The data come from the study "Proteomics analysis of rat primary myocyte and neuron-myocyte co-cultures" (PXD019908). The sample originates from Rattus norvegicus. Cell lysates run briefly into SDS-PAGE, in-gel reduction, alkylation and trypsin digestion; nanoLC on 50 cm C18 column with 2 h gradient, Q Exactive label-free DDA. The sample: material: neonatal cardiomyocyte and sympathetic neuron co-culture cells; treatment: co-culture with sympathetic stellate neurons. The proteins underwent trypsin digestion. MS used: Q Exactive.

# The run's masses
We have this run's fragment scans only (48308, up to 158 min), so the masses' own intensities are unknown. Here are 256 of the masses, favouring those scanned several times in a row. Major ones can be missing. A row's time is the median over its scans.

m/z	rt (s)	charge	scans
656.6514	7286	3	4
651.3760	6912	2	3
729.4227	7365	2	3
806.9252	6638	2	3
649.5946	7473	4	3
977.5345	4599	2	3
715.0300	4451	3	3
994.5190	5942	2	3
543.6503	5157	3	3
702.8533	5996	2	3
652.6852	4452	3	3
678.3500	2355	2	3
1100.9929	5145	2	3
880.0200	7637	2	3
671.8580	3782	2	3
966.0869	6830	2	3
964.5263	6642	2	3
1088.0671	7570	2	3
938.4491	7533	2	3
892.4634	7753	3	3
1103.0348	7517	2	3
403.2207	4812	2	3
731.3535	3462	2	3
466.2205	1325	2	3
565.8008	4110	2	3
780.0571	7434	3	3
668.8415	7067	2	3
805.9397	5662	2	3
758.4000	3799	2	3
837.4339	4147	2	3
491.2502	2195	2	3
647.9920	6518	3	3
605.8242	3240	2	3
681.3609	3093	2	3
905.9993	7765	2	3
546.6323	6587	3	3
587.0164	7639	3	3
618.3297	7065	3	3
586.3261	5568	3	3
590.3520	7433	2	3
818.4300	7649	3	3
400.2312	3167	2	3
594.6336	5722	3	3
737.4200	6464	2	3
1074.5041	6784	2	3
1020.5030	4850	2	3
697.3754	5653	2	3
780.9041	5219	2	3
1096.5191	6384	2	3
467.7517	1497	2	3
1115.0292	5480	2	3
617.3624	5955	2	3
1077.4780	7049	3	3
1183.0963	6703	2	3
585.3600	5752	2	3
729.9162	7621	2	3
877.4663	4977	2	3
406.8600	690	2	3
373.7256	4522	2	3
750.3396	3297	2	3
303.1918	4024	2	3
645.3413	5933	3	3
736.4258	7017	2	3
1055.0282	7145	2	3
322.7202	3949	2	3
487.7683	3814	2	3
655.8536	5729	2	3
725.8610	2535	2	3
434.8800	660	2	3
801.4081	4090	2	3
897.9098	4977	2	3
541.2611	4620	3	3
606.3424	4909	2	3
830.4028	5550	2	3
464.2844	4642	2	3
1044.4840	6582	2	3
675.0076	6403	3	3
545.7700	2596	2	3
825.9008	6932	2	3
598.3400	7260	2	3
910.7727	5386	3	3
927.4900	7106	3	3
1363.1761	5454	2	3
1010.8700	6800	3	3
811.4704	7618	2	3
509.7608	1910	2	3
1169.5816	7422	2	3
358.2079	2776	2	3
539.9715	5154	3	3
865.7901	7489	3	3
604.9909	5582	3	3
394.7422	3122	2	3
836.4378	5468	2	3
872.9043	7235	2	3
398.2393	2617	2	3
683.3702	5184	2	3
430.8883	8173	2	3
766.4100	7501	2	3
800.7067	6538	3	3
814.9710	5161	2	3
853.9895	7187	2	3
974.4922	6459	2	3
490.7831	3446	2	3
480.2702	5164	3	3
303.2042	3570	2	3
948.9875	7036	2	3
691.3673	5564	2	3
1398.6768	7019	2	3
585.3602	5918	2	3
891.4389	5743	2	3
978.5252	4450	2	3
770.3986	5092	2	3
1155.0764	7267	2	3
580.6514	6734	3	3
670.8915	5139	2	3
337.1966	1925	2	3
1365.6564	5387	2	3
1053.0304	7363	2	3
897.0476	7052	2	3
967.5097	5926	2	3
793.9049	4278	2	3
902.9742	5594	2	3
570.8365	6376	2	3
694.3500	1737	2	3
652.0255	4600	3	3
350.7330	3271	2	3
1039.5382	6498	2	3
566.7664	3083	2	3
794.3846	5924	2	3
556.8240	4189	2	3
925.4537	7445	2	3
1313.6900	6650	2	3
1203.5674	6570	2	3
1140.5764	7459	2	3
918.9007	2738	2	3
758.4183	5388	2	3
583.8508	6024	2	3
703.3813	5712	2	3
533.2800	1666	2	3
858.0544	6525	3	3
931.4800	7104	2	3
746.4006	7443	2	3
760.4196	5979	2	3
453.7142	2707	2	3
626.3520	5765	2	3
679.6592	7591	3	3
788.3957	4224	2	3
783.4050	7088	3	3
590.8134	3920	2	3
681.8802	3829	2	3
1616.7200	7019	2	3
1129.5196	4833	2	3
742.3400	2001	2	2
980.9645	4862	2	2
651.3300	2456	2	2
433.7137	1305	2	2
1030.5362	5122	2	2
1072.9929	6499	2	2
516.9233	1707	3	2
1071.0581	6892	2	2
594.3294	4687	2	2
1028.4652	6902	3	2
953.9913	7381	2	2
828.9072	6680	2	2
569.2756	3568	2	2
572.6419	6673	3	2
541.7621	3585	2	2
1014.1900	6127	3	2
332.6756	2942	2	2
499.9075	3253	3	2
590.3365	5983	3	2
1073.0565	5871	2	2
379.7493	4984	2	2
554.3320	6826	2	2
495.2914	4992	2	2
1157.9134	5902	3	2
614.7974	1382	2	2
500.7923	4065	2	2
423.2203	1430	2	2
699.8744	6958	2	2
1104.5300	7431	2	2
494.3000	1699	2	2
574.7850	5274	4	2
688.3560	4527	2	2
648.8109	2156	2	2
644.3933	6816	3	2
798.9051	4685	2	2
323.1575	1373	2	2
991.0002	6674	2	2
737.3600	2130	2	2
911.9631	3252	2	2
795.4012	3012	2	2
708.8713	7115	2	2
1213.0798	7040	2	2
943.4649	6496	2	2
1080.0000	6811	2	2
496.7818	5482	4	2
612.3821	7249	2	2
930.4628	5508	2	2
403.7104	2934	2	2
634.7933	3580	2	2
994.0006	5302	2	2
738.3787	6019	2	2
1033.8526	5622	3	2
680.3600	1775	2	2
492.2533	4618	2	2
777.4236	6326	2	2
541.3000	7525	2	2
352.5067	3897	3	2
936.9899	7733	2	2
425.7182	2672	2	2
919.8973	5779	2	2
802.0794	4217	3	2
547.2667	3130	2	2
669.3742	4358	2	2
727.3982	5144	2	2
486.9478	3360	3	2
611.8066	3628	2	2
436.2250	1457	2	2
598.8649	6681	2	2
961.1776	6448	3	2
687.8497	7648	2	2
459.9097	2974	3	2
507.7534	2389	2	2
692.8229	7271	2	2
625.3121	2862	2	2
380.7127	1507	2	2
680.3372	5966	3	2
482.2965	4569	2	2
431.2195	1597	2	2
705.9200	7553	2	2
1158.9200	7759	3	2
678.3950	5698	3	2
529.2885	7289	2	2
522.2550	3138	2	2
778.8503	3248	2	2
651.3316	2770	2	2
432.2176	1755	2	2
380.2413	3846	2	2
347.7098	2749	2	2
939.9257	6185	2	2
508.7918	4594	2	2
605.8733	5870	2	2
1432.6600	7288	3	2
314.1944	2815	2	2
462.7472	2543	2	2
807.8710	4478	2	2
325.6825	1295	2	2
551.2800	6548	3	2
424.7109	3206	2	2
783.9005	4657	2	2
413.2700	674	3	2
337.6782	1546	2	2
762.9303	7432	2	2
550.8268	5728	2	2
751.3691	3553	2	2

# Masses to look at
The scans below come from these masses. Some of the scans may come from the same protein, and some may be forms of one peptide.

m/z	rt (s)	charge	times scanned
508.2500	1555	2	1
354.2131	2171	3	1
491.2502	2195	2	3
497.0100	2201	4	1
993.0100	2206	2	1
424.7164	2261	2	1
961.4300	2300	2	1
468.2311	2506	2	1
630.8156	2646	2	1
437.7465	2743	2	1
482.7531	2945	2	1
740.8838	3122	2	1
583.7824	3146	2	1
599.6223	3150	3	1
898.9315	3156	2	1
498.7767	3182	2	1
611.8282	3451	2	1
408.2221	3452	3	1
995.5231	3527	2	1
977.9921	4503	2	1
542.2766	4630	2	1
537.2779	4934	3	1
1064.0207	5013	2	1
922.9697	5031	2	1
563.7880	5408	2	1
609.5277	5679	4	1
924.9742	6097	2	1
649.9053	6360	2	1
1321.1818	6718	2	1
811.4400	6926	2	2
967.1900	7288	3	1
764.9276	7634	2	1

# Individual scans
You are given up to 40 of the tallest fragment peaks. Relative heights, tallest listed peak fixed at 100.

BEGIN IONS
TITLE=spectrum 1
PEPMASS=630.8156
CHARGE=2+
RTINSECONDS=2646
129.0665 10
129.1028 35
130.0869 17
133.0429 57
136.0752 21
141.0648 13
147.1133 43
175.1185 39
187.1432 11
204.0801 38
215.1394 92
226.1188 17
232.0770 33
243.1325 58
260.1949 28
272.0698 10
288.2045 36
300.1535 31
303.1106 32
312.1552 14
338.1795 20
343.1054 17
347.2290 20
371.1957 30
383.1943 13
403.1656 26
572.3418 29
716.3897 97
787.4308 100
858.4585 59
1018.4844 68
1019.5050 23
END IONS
Top candidate: LEC[Carbamidomethyl]AASGPQSLK (confidence 0.99)
Source protein: Fibronectin type III domain containing 3B (Fndc3b, A0ABK0LL52)
Peak labels:
129.1028 y1-18
130.0869 y1-17
133.0429 imm(C(cam))
147.1133 y1
215.1394 a2
226.1188 internal PQ
243.1325 b2
260.1949 y2
303.1106 internal C[Carbamidomethyl]AA
347.2290 y3
403.1656 b3
572.3418 y5
716.3897 y7
787.4308 y8
858.4585 y9
1018.4844 y10

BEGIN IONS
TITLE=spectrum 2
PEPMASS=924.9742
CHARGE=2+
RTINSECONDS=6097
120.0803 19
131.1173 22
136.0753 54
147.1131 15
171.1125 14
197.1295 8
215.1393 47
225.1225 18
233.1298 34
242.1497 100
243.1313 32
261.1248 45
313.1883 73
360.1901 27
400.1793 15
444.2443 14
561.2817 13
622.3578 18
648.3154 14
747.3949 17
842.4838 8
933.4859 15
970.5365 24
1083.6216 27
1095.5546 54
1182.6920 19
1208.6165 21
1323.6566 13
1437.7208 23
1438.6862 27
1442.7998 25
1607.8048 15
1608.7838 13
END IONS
Top candidate: IQAVNDIGDGPFSQFIK (confidence 0.99)
Source protein: Fibronectin type III domain containing 3B (Fndc3b, A0ABK0LL52)
Peak labels:
120.0803 imm(F)
147.1131 y1
171.1125 internal AV
225.1225 b2-17
242.1497 b2
313.1883 b3
622.3578 y5
1095.5546 y10
1208.6165 y11
1323.6566 y12
1437.7208 y13
1607.8048 y15

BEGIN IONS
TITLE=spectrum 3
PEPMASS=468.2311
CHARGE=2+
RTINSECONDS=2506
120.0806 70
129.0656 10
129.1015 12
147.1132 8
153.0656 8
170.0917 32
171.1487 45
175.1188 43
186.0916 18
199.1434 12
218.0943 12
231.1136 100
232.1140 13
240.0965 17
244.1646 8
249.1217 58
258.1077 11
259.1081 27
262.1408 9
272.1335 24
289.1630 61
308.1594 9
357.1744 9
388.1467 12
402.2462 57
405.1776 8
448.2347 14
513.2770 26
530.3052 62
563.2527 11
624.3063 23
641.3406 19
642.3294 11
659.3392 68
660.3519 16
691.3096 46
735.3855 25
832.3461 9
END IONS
Top candidate: EFEQINR (confidence 0.99)
Source protein: Cytochrome P450 1B1 (Cyp1b1, Q64678)
Peak labels:
120.0806 imm(F)
175.1188 y1
240.0965 internal EQ-18
249.1217 a2
258.1077 internal EQ
259.1081 b2-18
272.1335 y2-17
289.1630 y2
388.1467 b3-18
402.2462 y3
405.1776 internal FEQ
513.2770 y4-17
530.3052 y4
641.3406 y5-18

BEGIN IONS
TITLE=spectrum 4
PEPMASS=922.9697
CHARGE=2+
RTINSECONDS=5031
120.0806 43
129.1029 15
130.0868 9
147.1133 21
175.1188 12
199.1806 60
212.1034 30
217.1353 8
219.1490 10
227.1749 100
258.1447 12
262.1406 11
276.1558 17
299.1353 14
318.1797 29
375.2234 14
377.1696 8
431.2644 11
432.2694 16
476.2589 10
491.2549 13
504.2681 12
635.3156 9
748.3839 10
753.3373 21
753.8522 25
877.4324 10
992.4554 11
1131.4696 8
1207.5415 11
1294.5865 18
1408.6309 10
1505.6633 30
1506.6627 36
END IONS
Top candidate: ILLPNSSQDELMEVEK (confidence 0.99)
Source protein: Serine/arginine repetitive matrix 2 (Srrm2, A0A8I6A2Y2)
Peak labels:
129.1029 y1-18
130.0868 y1-17
147.1133 y1
199.1806 a2
212.1034 internal PN
227.1749 b2
258.1447 y2-18
276.1558 y2
299.1353 internal PNS
375.2234 y3
504.2681 y4
635.3156 y5
748.3839 y6
753.3373 y13^2+
877.4324 y7
992.4554 y8
1207.5415 y10
1294.5865 y11
1408.6309 y12
1505.6633 y13
1506.6627 y13 M+1

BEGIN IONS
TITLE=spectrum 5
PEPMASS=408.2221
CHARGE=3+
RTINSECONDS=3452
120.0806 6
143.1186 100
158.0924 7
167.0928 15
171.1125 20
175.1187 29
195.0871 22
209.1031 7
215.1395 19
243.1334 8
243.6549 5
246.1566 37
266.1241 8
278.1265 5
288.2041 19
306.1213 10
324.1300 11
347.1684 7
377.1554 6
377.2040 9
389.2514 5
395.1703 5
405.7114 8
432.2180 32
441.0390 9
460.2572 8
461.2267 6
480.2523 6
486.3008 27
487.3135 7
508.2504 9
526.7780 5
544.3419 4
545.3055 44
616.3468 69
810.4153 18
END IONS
Top candidate: GLLEGHALGEAR (confidence 0.99)
Source protein: Cytochrome P450 1B1 (Cyp1b1, Q64678)
Peak labels:
143.1186 a2
158.0924 y1-17
167.0928 internal GH-28
171.1125 b2
175.1187 y1
195.0871 internal GH
209.1031 internal HA
215.1395 internal LE-28
243.1334 internal LE
246.1566 y2
266.1241 internal GHA
306.1213 internal EGH-18
324.1300 internal EGH
377.2040 y7^2+
395.1703 internal EGHA
405.7114 y8^2+
432.2180 y4
461.2267 y9-18^2+
480.2523 b10-18^2+
526.7780 y10^2+
545.3055 y5
616.3468 y6
810.4153 y8

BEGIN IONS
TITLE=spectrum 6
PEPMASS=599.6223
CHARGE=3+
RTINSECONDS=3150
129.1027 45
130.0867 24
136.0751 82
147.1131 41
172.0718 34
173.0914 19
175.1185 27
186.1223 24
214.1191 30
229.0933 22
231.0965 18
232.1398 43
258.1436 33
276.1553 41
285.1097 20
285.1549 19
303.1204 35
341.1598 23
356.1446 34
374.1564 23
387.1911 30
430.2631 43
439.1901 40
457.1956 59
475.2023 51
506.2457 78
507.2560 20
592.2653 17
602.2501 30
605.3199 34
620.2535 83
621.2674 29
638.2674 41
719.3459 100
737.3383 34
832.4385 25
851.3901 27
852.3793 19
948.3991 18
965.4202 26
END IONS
Top candidate: [Formyl]-HHATYVNNLNVTEEK (confidence 0.90)
Source protein: Superoxide dismutase [Mn], mitochondrial (Sod2, P07895)
Peak labels:
129.1027 y1-18
130.0867 y1-17
136.0751 imm(Y)
147.1131 y1
173.0914 internal AT
186.1223 internal VN-28
214.1191 internal VN
229.0933 internal NN
231.0965 internal TE
258.1436 y2-18
276.1553 y2
285.1097 b2-18
303.1204 b2
356.1446 b3-18
374.1564 b3
387.1911 y3-18
457.1956 b4-18
475.2023 b4
506.2457 y4
605.3199 y5
620.2535 b5-18
638.2674 b5
719.3459 y6
737.3383 b6
832.4385 y7
851.3901 b7
948.3991 b8-17
965.4202 b8

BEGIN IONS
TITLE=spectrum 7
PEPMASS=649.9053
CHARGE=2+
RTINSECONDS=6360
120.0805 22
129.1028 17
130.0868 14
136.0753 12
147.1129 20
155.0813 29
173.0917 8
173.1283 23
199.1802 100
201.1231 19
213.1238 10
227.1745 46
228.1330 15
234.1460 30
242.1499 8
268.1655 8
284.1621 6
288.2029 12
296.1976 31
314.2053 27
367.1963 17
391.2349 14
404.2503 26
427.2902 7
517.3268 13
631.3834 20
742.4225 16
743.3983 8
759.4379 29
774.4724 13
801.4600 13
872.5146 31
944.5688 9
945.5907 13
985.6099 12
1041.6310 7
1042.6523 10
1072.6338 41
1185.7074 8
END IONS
Top candidate: ILSLLQNLGISK (confidence 0.99)
Source protein: N-acetylgalactosamine-6-sulfatase (Galns, Q32KJ6)
Peak labels:
129.1028 y1-18
130.0868 y1-17
147.1129 y1
173.1283 internal LS-28
199.1802 a2
201.1231 internal LS
227.1745 b2
228.1330 internal NL
234.1460 y2
242.1499 internal LQ
296.1976 b3-18
314.2053 b3
404.2503 y4
427.2902 b4
517.3268 y5
631.3834 y6
742.4225 y7-17
759.4379 y7
872.5146 y8
985.6099 y9
1072.6338 y10
1185.7074 y11

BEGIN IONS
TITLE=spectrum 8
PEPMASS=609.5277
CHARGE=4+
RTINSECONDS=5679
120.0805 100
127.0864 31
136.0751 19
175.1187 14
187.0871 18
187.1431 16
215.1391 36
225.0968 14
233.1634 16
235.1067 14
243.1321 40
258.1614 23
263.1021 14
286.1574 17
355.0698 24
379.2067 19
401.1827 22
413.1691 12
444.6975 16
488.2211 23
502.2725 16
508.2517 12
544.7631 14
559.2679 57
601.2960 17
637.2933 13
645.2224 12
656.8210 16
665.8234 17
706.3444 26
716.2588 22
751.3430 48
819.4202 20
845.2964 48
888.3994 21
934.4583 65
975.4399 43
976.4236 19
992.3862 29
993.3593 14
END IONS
Top candidate: YNHDDAEFLELLSHNEEFGR (confidence 0.99)
Source protein: Cytochrome P450 1B1 (Cyp1b1, Q64678)
Peak labels:
120.0805 imm(F)
136.0751 imm(Y)
175.1187 y1
215.1391 internal LE-28
225.0968 internal SH
243.1321 internal LE
379.2067 y3
444.6975 y7^2+
488.2211 y8^2+
508.2517 y4
544.7631 y9^2+
601.2960 y10^2+
637.2933 y5
645.2224 b5
656.8210 y11-18^2+
665.8234 y11^2+
716.2588 b6
751.3430 y6
845.2964 b7
888.3994 y7
975.4399 y8
992.3862 b8
Apparently also in the isolation window: VWDLFPEADK (2+), giving b2 286.1574, b3 401.1827, y5 559.2679, y6 706.3444, y7 819.4202

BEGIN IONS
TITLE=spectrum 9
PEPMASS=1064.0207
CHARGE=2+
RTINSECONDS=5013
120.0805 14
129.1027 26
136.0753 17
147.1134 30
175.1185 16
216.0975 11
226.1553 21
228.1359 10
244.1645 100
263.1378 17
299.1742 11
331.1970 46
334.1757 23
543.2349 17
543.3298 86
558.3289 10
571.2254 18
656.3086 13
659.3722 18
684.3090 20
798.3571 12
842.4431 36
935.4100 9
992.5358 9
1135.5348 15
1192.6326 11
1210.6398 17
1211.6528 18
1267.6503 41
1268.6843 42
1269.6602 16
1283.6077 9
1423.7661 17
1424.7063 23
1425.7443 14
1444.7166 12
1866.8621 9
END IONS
Top candidate: FN[Deamidated]GGGHINHSIFWTNLSPK (confidence 0.90)
Source protein: Superoxide dismutase [Mn], mitochondrial (Sod2, P07895)
Peak labels:
120.0805 imm(F)
129.1027 y1-18
147.1134 y1
216.0975 internal TN
226.1553 y2-18
228.1359 internal IN
244.1645 y2
331.1970 y3
543.2349 a6
558.3289 y5
571.2254 b6
659.3722 y6
684.3090 b7
798.3571 b8
935.4100 b9
992.5358 y8
1135.5348 b11
1192.6326 y10
1425.7443 y12-18
1866.8621 b17-17

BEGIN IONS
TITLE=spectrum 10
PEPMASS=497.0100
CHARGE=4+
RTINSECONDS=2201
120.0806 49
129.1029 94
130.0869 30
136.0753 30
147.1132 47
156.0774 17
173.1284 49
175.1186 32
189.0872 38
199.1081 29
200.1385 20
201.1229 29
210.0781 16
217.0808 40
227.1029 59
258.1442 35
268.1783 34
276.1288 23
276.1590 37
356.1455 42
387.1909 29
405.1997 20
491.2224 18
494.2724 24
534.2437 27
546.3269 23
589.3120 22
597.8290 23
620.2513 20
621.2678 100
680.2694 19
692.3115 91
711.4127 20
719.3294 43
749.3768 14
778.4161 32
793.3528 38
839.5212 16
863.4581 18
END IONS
Top candidate: KRPEVTKPEEVASEEEK (confidence 0.99)
Source protein: Monocarboxylate transporter 4 (Slc16a3, O35910)
Peak labels:
129.1029 y1-18
130.0869 y1-17
147.1132 y1
173.1284 internal VT-28
189.0872 internal SE-28
199.1081 internal PE-28
201.1229 internal VT
217.0808 internal SE
227.1029 internal PE
258.1442 y2-18
268.1783 b2-17
276.1590 y2
356.1455 internal PEE
387.1909 y3-18
405.1997 y3
494.2724 b4-17
534.2437 y4
589.3120 b10-17^2+
597.8290 b10^2+
621.2678 y5
692.3115 y6
711.4127 b6
839.5212 b7

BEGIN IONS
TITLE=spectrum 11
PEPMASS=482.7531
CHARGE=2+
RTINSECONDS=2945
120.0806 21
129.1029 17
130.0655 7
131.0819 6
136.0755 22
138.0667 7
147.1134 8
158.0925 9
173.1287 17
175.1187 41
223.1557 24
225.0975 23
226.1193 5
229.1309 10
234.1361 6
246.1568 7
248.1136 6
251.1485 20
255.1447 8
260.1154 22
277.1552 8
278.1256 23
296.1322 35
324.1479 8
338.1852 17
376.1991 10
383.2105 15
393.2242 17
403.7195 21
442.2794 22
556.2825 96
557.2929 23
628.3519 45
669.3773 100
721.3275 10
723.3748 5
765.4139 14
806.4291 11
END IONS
Top candidate: ASHLYFAR (confidence 0.99)
Source protein: Cytochrome P450 1B1 (Cyp1b1, Q64678)
Peak labels:
120.0806 imm(F)
131.0819 a2
136.0755 imm(Y)
158.0925 y1-17
175.1187 y1
223.1557 internal HL-28
225.0975 internal SH
229.1309 y2-17
246.1568 y2
251.1485 internal HL
277.1552 internal LY
278.1256 b3-18
296.1322 b3
376.1991 y3-17
393.2242 y3
403.7195 y6^2+
556.2825 y4
669.3773 y5
806.4291 y6

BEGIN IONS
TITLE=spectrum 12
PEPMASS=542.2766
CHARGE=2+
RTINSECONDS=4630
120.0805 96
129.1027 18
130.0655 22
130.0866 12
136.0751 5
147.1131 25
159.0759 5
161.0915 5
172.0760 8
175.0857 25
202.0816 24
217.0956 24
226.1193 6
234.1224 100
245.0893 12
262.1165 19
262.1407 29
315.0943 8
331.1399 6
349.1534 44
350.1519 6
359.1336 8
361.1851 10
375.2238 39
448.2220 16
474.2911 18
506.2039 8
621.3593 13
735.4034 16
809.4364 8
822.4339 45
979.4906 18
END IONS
Top candidate: NFSNFVLDK (confidence 0.99)
Source protein: Cytochrome P450 1B1 (Cyp1b1, Q64678)
Peak labels:
120.0805 imm(F)
129.1027 y1-18
130.0866 y1-17
147.1131 y1
202.0816 internal SN
234.1224 a2
245.0893 b2-17
262.1165 b2
262.1407 y2
331.1399 b3-18
349.1534 b3
361.1851 internal NFV
375.2238 y3
448.2220 internal SNFV
474.2911 y4
621.3593 y5
735.4034 y6
822.4339 y7

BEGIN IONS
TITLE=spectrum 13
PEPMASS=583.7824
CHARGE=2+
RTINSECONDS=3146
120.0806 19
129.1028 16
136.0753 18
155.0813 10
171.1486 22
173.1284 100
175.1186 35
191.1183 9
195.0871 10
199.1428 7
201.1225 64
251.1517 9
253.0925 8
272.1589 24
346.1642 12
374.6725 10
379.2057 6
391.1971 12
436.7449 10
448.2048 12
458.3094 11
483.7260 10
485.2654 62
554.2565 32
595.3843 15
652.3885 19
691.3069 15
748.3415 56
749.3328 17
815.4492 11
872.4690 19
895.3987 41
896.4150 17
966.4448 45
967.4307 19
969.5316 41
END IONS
Top candidate: SLAFGHYSER (confidence 0.99)
Source protein: Cytochrome P450 1B1 (Cyp1b1, Q64678)
Peak labels:
120.0806 imm(F)
136.0753 imm(Y)
173.1284 a2
175.1186 y1
195.0871 internal GH
201.1225 b2
272.1589 b3
346.1642 y5^2+
374.6725 y6^2+
391.1971 y3
448.2048 y7^2+
483.7260 y8^2+
554.2565 y4
691.3069 y5
748.3415 y6
895.3987 y7
966.4448 y8

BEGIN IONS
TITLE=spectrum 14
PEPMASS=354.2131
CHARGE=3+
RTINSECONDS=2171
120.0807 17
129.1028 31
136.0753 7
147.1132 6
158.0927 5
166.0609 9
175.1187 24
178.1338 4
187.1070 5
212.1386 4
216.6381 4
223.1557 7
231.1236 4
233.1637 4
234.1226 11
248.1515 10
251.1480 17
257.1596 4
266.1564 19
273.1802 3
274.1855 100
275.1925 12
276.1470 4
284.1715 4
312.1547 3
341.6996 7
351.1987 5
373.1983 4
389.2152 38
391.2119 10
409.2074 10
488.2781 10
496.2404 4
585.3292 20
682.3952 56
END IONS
Top candidate: LHKPPVDVR (confidence 0.99)
Source protein: Monocarboxylate transporter 4 (Slc16a3, O35910)
Peak labels:
158.0927 y1-17
175.1187 y1
223.1557 a2
251.1480 b2
257.1596 y2-17
274.1855 y2
284.1715 y5-18^2+
312.1547 internal PVD
341.6996 y6^2+
389.2152 y3
409.2074 internal PPVD
488.2781 y4
585.3292 y5
682.3952 y6

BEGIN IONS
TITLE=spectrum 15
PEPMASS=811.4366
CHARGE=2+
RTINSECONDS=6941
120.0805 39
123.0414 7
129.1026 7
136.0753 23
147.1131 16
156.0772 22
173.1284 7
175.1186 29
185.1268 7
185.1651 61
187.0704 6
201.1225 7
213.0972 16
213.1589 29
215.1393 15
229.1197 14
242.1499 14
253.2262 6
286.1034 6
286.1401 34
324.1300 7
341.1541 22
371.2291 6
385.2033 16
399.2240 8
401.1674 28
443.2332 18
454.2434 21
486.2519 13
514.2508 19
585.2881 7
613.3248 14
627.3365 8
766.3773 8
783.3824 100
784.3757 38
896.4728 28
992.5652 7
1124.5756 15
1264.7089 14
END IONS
Top candidate: VIDGLDLLPTMLQGH (confidence 0.99)
Source protein: N-acetylgalactosamine-6-sulfatase (Galns, Q32KJ6)
Peak labels:
156.0772 y1
185.1651 a2
201.1225 internal ID-28
213.0972 y2
213.1589 b2
229.1197 internal ID
242.1499 internal LQ
286.1401 internal IDG
324.1300 y3-17
341.1541 y3
385.2033 b4
399.2240 internal IDGL
401.1674 internal DGLD
443.2332 internal LPTM
454.2434 y4
585.2881 y5
613.3248 b6
783.3824 y7
896.4728 y8
1124.5756 y10

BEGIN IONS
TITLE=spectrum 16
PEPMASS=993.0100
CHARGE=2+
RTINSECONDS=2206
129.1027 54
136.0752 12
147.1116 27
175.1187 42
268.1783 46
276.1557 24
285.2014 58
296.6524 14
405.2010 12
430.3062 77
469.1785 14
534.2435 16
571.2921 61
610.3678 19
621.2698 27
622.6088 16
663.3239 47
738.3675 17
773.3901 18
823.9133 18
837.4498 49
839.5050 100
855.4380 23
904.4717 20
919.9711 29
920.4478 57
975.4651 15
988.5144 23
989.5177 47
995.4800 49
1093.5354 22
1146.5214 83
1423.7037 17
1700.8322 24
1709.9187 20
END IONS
The same neutral mass as scan 10, at another charge and at about the same time. Shared peaks include scan 10's b7, y1, y2, y3, y4 and y5.
Top candidate: KRPEVTKPEEVASEEEK (confidence 0.99)
Source protein: Monocarboxylate transporter 4 (Slc16a3, O35910)
Peak labels:
129.1027 y1-18
147.1116 y1
268.1783 b2-17
276.1557 y2
285.2014 b2
405.2010 y3
534.2435 y4
610.3678 b5
621.2698 y5
839.5050 b7
855.4380 b15^2+
919.9711 b16^2+
920.4478 y16-17^2+
1146.5214 y10
1700.8322 y15

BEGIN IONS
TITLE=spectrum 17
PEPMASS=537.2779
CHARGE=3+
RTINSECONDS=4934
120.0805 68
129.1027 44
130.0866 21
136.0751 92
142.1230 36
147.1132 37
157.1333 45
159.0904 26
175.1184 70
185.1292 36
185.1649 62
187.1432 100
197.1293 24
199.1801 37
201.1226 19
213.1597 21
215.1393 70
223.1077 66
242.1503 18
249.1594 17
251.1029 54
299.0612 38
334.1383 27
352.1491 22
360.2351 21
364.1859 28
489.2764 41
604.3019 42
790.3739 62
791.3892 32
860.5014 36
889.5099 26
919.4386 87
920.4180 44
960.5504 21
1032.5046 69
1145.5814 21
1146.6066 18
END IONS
Top candidate: ITSYLLEWDEGKR (confidence 0.99)
Source protein: Fibronectin type III domain containing 3B (Fndc3b, A0ABK0LL52)
Peak labels:
136.0751 imm(Y)
159.0904 imm(W)
175.1184 y1
187.1432 a2
197.1293 b2-18
215.1393 b2
223.1077 internal SY-28
251.1029 internal SY
334.1383 internal TSY-18
352.1491 internal TSY
360.2351 y3
364.1859 internal SYL
489.2764 y4
604.3019 y5
790.3739 y6
919.4386 y7
1032.5046 y8
1145.5814 y9

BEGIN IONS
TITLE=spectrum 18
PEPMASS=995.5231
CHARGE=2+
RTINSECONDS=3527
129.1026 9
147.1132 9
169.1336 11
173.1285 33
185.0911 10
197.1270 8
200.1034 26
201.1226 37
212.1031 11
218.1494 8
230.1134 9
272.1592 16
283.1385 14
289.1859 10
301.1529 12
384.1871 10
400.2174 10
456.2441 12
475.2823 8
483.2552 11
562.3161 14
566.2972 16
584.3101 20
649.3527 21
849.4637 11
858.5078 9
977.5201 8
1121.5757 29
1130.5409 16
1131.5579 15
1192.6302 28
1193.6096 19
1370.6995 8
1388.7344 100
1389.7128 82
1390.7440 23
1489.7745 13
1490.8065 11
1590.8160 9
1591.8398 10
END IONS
Top candidate: SIAQTTPVAGSQSLSSGTVAK (confidence 0.99)
Source protein: Serine/arginine repetitive matrix 2 (Srrm2, A0A8I6A2Y2)
Peak labels:
129.1026 y1-18
147.1132 y1
169.1336 internal PV-28
173.1285 a2
197.1270 internal PV
200.1034 internal AQ
201.1226 b2
212.1031 internal QT-18
218.1494 y2
230.1134 internal QT
272.1592 b3
400.2174 b4
475.2823 y5
483.2552 b5-18
562.3161 y6
649.3527 y7
849.4637 y9
977.5201 y10
1121.5757 y12
1388.7344 y15
1489.7745 y16
1590.8160 y17

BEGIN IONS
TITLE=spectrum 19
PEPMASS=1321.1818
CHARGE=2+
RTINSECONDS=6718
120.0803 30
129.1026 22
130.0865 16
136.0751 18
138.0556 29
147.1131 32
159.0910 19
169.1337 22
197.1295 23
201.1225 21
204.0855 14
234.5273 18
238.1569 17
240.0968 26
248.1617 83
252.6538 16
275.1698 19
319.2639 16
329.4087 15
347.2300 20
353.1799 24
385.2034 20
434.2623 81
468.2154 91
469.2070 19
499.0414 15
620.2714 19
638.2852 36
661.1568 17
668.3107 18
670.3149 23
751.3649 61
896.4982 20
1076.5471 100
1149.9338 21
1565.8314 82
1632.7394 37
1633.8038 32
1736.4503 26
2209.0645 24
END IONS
Top candidate: [Gln->pyro-Glu]-QQLDSTIGIHPVC[Carbamidomethyl]AEIFTTLSVTK (confidence 0.90)
Source protein: Thioredoxin reductase 1, cytoplasmic (Txnrd1, O89049)
Peak labels:
120.0803 imm(F)
129.1026 y1-18
130.0865 y1-17
147.1131 y1
169.1337 internal PV-28
197.1295 internal PV
201.1225 internal LS
240.0968 b2
248.1617 y2
347.2300 y3
353.1799 b3
434.2623 y4
468.2154 b4
638.2852 b6-18
751.3649 b7-18
896.4982 y8
1076.5471 b10
1565.8314 y14
1632.7394 b15

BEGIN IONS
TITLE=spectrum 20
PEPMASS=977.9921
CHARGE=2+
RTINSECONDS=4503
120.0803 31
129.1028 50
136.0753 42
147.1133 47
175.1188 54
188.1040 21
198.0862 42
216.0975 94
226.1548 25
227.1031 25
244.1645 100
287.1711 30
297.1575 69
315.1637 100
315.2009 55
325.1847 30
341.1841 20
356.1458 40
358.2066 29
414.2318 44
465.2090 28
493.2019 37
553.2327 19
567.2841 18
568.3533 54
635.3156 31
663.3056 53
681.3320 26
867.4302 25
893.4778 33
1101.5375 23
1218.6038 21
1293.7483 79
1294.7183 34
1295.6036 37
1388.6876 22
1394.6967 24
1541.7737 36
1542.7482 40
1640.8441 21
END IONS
Top candidate: NTVVFVNQWSVNHDPAK (confidence 0.95)
Source protein: Cytochrome P450 1B1 (Cyp1b1, Q64678)
Peak labels:
120.0803 imm(F)
129.1028 y1-18
147.1133 y1
188.1040 a2
198.0862 b2-18
216.0975 b2
287.1711 a3
297.1575 b3-18
315.1637 b3
315.2009 y3
414.2318 b4
567.2841 y5
681.3320 y6
867.4302 y8
1295.6036 y11
1388.6876 b12
1394.6967 y12
1541.7737 y13
1640.8441 y14

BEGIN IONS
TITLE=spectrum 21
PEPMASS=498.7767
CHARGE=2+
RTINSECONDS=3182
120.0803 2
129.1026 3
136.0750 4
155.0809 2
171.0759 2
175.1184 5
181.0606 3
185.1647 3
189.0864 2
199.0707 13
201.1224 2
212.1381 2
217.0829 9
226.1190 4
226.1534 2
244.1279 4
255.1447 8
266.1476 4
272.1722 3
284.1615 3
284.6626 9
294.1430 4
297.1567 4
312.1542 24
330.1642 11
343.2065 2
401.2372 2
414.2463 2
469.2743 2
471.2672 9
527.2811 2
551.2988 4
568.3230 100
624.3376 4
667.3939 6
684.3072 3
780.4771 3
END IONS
Top candidate: ESLVPGAAPR (confidence 0.99)
Source protein: Cytochrome P450 1B1 (Cyp1b1, Q64678)
Peak labels:
155.0809 internal PG
175.1184 y1
189.0864 a2
199.0707 b2-18
201.1224 internal SL
217.0829 b2
226.1190 internal PGA
255.1447 y2-17
272.1722 y2
284.6626 y6^2+
297.1567 internal PGAA
312.1542 b3-18
330.1642 b3
343.2065 y3
414.2463 y4
471.2672 y5
551.2988 y6-17
568.3230 y6
667.3939 y7
780.4771 y8

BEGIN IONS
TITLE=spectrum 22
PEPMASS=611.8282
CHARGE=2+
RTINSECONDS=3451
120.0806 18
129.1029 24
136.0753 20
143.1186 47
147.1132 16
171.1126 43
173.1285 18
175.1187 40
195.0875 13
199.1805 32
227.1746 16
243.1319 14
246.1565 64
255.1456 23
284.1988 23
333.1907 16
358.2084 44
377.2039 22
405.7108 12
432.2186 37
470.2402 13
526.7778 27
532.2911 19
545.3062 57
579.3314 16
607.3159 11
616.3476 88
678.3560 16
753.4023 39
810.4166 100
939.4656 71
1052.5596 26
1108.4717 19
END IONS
Same neutral mass as scan 5, at another charge and at about the same time. The peaks in common include that scan's y2, y4, y5, y6, y7^2+, y8, y8^2+ and y10^2+.
Top candidate: GLLEGHALGEAR (confidence 0.99)
Source protein: Cytochrome P450 1B1 (Cyp1b1, Q64678)
Peak labels:
143.1186 a2
171.1126 b2
175.1187 y1
195.0875 internal GH
199.1805 internal LL-28
227.1746 internal LL
243.1319 internal LE
246.1565 y2
284.1988 b3
377.2039 y7^2+
405.7108 y8^2+
432.2186 y4
470.2402 y9^2+
526.7778 y10^2+
545.3062 y5
607.3159 b6
616.3476 y6
678.3560 b7
753.4023 y7
810.4166 y8
939.4656 y9
1052.5596 y10

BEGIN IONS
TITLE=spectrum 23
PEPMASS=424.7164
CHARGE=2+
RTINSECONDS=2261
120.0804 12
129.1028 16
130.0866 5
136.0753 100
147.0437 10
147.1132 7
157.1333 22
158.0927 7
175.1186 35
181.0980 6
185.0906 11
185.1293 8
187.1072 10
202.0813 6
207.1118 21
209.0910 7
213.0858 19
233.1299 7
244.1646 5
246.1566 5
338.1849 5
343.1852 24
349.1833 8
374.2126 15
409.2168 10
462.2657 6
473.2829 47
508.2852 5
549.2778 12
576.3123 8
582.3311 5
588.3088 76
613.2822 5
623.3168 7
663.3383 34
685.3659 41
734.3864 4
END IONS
Top candidate: YPDVQAR (confidence 0.99)
Source protein: Cytochrome P450 1B1 (Cyp1b1, Q64678)
Peak labels:
136.0753 imm(Y)
158.0927 y1-17
175.1186 y1
185.0906 internal PD-28
213.0858 internal PD
233.1299 a2
246.1566 y2
343.1852 y6^2+
374.2126 y3
473.2829 y4
588.3088 y5
685.3659 y6

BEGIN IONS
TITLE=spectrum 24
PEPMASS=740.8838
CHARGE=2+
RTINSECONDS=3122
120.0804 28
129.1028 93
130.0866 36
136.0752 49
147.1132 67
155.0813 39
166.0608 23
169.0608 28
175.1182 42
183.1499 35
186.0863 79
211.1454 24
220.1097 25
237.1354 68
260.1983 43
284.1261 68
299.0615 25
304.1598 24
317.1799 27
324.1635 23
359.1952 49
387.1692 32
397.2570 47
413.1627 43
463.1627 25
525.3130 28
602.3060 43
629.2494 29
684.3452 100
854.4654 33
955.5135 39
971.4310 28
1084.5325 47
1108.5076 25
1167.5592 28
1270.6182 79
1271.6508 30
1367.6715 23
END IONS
Top candidate: IPGEETDTIQHIK (confidence 0.99)
Source protein: Carnitine O-palmitoyltransferase 1, liver isoform (Cpt1a, P32198)
Peak labels:
129.1028 y1-18
130.0866 y1-17
147.1132 y1
183.1499 a2
211.1454 b2
260.1983 y2
284.1261 internal PGE
397.2570 y3
525.3130 y4
684.3452 y12^2+
854.4654 y7
955.5135 y8
1084.5325 b10
1270.6182 y11
1367.6715 y12

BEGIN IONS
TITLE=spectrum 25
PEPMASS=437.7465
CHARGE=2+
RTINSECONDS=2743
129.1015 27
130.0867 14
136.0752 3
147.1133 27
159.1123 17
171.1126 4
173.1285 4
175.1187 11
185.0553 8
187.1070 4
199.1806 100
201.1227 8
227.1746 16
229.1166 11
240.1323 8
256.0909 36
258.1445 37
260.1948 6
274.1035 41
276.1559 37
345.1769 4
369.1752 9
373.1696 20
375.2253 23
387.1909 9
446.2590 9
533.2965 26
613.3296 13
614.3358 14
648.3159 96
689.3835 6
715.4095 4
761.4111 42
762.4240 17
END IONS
Top candidate: LLDSAVEK (confidence 0.99)
Source protein: Cytochrome P450 1B1 (Cyp1b1, Q64678)
Peak labels:
129.1015 y1-18
130.0867 y1-17
147.1133 y1
171.1126 internal AV
199.1806 a2
201.1227 internal LD-28
227.1746 b2
229.1166 internal LD
256.0909 internal DSA-18
258.1445 y2-18
274.1035 internal DSA
276.1559 y2
373.1696 internal DSAV
375.2253 y3
387.1909 internal LDSA
446.2590 y4
533.2965 y5
648.3159 y6
761.4111 y7

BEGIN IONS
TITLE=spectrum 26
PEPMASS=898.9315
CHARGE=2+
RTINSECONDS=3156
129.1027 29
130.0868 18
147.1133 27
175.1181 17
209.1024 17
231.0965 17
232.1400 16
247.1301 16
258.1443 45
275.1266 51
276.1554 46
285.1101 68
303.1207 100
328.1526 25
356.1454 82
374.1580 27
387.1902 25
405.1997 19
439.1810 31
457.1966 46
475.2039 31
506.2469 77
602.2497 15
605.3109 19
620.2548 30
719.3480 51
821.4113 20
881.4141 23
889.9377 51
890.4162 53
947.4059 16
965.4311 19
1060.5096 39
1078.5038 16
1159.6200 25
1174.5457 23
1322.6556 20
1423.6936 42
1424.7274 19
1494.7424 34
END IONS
The same neutral mass as scan 6, at another charge and at about the same time. The peaks in common include that scan's b3, b4, b8, y1, y2, y4, y5 and y6.
Top candidate: [Formyl]-HHATYVNNLNVTEEK (confidence 0.85); none of these (confidence 0.15)
Source protein: Superoxide dismutase [Mn], mitochondrial (Sod2, P07895)
Peak labels:
129.1027 y1-18
130.0868 y1-17
147.1133 y1
209.1024 internal HA
231.0965 internal TE
258.1443 y2-18
275.1266 a2
276.1554 y2
285.1101 b2-18
303.1207 b2
356.1454 b3-18
374.1580 b3
387.1902 y3-18
405.1997 y3
457.1966 b4-18
475.2039 b4
506.2469 y4
605.3109 y5
620.2548 b5-18
719.3480 y6
889.9377 parent-18^2+
890.4162 parent-17^2+
947.4059 b8-18
965.4311 b8
1060.5096 y9
1078.5038 b9
1174.5457 b10-18
1322.6556 y11
1423.6936 y12
1494.7424 y13

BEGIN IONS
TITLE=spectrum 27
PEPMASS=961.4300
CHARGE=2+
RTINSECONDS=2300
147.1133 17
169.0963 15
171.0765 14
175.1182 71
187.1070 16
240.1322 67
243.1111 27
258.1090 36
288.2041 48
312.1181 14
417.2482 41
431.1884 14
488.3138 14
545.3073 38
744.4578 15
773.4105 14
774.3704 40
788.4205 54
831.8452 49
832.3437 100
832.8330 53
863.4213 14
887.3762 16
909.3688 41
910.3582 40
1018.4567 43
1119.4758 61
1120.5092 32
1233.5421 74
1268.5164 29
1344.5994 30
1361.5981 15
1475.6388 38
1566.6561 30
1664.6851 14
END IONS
Top candidate: none found

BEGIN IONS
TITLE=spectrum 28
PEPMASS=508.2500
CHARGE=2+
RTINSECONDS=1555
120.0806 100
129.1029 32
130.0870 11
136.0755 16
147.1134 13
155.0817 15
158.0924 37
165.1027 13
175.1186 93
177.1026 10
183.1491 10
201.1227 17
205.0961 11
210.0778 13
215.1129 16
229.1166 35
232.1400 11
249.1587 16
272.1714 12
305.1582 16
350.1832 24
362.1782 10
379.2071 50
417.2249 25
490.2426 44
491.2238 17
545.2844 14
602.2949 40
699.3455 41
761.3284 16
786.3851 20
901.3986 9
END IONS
Top candidate: LDSPGQGGQR picked at isotope +1 (confidence 0.99)
Source protein: Transforming growth factor beta-3 proprotein (Tgfb3, Q07258)
Peak labels:
155.0817 internal PG
158.0924 y1-17
175.1186 y1
201.1227 a2
229.1166 b2
350.1832 y7^2+
417.2249 y4
545.2844 y5
602.2949 y6
699.3455 y7
786.3851 y8
901.3986 y9

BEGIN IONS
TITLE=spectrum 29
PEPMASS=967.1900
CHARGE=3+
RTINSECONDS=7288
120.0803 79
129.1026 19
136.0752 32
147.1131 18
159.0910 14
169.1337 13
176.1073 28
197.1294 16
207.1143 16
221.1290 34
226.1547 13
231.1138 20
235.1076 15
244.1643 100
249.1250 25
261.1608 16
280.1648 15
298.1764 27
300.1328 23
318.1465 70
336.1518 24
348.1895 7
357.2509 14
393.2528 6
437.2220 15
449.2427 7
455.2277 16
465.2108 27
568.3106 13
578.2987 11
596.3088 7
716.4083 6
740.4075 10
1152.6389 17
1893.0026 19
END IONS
Top candidate: FTSFLPVTLPHATTANTFVLGYYIPK picked at isotope +1 (confidence 0.85); none of these (confidence 0.15)
Source protein: Cytochrome P450 1B1 (Cyp1b1, Q64678)
Peak labels:
120.0803 imm(F)
129.1026 y1-18
136.0752 imm(Y)
147.1131 y1
169.1337 internal PV-28
197.1294 internal PV
207.1143 internal SF-28
221.1290 a2
226.1547 y2-18
231.1138 b2-18
235.1076 internal SF
244.1643 y2
249.1250 b2
261.1608 internal FL
280.1648 internal PVT-18
298.1764 internal PVT
318.1465 b3-18
336.1518 b3
357.2509 y3
449.2427 internal TSFL
465.2108 b4-18
568.3106 a5
578.2987 b5-18
596.3088 b5
740.4075 y6
1893.0026 y17

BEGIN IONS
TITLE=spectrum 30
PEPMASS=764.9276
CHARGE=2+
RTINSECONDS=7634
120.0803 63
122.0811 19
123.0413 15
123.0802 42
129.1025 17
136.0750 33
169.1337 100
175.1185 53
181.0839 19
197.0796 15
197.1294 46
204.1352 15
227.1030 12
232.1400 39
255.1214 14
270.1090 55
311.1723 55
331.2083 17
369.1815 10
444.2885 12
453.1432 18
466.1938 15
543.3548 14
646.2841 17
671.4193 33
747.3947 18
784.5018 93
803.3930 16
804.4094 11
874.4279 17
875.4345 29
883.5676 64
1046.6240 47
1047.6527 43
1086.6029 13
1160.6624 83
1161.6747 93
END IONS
Top candidate: GDPVNYVLQVLVGR (confidence 0.99)
Source protein: Fibronectin type III domain containing 3B (Fndc3b, A0ABK0LL52)
Peak labels:
136.0750 imm(Y)
169.1337 internal PV-28
175.1185 y1
197.1294 internal PV
232.1400 y2
270.1090 b3
311.1723 internal PVN
331.2083 y3
369.1815 b4
444.2885 y4
466.1938 b5-17
543.3548 y5
646.2841 b6
671.4193 y6
784.5018 y7
883.5676 y8
1046.6240 y9
1160.6624 y10
1161.6747 y10 M+1

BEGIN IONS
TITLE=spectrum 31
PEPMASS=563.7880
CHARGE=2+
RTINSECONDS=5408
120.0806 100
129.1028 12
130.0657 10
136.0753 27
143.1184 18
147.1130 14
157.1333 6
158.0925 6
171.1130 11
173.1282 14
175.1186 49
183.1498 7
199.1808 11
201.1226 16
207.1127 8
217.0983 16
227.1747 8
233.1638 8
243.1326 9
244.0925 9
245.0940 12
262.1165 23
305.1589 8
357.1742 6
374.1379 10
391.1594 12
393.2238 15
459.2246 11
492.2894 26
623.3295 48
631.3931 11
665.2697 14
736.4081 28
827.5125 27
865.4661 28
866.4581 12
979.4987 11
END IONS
Top candidate: FNELMVAFR (confidence 0.99)
Source protein: NADPH-dependent 3-demethoxyubiquinone 3-hydroxylase, mitochondrial (Coq7, Q63619)
Peak labels:
120.0806 imm(F)
143.1184 internal VA-28
158.0925 y1-17
171.1130 internal VA
175.1186 y1
243.1326 internal EL
244.0925 internal NE
245.0940 b2-17
262.1165 b2
305.1589 y2-17
357.1742 internal NEL
374.1379 b3-17
391.1594 b3
393.2238 y3
492.2894 y4
623.3295 y5
736.4081 y6
865.4661 y7
979.4987 y8

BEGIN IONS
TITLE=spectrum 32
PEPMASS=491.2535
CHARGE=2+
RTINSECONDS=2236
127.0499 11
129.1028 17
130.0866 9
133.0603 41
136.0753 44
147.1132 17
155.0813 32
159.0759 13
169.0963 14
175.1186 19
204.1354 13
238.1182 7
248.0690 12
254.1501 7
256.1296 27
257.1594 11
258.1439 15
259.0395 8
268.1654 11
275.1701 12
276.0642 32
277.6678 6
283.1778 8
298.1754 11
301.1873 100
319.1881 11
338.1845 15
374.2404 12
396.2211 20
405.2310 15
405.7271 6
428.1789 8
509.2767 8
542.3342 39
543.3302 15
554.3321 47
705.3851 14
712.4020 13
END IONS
Top candidate: GDPGTPGVPGK (confidence 0.95)
Source protein: Collagen type IV alpha 1 chain (Col4a1, F1MA59)
Peak labels:
129.1028 y1-18
130.0866 y1-17
147.1132 y1
204.1354 y2
238.1182 internal PGT-18
254.1501 internal PGV
256.1296 internal PGT
277.6678 y6^2+
283.1778 y3-18
301.1873 y3
319.1881 y7-18^2+
396.2211 y9-18^2+
405.2310 y9^2+
428.1789 b5
509.2767 internal PGTPGV
554.3321 y6
712.4020 y8

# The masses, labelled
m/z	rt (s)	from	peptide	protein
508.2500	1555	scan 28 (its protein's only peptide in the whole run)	LDSPGQGGQR picked at isotope +1	Tgfb3 (rests on one peptide)
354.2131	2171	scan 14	LHKPPVDVR	Slc16a3
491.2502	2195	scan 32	GDPGTPGVPGK	Col4a1
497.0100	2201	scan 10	KRPEVTKPEEVASEEEK	Slc16a3
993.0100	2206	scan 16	KRPEVTKPEEVASEEEK	Slc16a3
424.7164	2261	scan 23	YPDVQAR	Cyp1b1
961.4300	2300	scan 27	unlabelled	-
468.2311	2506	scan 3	EFEQINR	Cyp1b1
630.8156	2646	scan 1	LEC[Carbamidomethyl]AASGPQSLK	Fndc3b
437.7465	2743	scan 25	LLDSAVEK	Cyp1b1
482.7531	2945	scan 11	ASHLYFAR	Cyp1b1
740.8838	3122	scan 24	IPGEETDTIQHIK	Cpt1a
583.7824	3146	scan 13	SLAFGHYSER	Cyp1b1
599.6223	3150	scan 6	[Formyl]-HHATYVNNLNVTEEK	Sod2
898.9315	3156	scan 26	[Formyl]-HHATYVNNLNVTEEK	Sod2
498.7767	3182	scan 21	ESLVPGAAPR	Cyp1b1
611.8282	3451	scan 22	GLLEGHALGEAR	Cyp1b1
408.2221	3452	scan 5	GLLEGHALGEAR	Cyp1b1
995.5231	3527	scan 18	SIAQTTPVAGSQSLSSGTVAK	Srrm2
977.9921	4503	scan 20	NTVVFVNQWSVNHDPAK	Cyp1b1
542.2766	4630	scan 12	NFSNFVLDK	Cyp1b1
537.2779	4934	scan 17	ITSYLLEWDEGKR	Fndc3b
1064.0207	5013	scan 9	FN[Deamidated]GGGHINHSIFWTNLSPK	Sod2
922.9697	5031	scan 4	ILLPNSSQDELMEVEK	Srrm2
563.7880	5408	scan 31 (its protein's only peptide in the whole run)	FNELMVAFR	Coq7 (rests on one peptide)
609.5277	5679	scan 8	YNHDDAEFLELLSHNEEFGR	Cyp1b1
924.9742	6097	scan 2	IQAVNDIGDGPFSQFIK	Fndc3b
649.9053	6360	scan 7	ILSLLQNLGISK	Galns
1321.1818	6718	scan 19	[Gln->pyro-Glu]-QQLDSTIGIHPVC[Carbamidomethyl]AEIFTTLSVTK	Txnrd1
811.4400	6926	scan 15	VIDGLDLLPTMLQGH	Galns
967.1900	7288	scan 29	FTSFLPVTLPHATTANTFVLGYYIPK picked at isotope +1	Cyp1b1
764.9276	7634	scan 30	GDPVNYVLQVLVGR	Fndc3b

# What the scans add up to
- Scans 1, 2, 17 and 30: 4 peptides of Fibronectin type III domain containing 3B (Fndc3b, A0ABK0LL52). These scans cover residues 412-424, 938-954, 967-978 and 1085-1098 of its 1207 residues.
- Scans 3, 5, 8, 11, 12, 13, 20, 21, 22, 23, 25 and 29: 11 peptides of Cytochrome P450 1B1 (Cyp1b1, Q64678). These scans cover residues 69-76, 131-140, 164-175, 214-233, 260-275, 281-290, 349-355, 391-433 and 528-535 of its 543 residues.
- Scans 4 and 18: 2 peptides of Serine/arginine repetitive matrix 2 (Srrm2, A0A8I6A2Y2). These scans cover residues 1190-1205 and 2419-2439 of its 2707 residues.
- Scans 6, 9 and 26: 2 peptides of Superoxide dismutase [Mn], mitochondrial (Sod2, P07895). These scans cover residues 54-68 and 90-108 of its 222 residues.
- Scans 7 and 15: 2 peptides of N-acetylgalactosamine-6-sulfatase (Galns, Q32KJ6). These scans cover residues 270-281 and 364-378 of its 524 residues.
- Scans 10, 14 and 16: 2 peptides of Monocarboxylate transporter 4 (Slc16a3, O35910). These scans cover residues 418-443 of its 471 residues.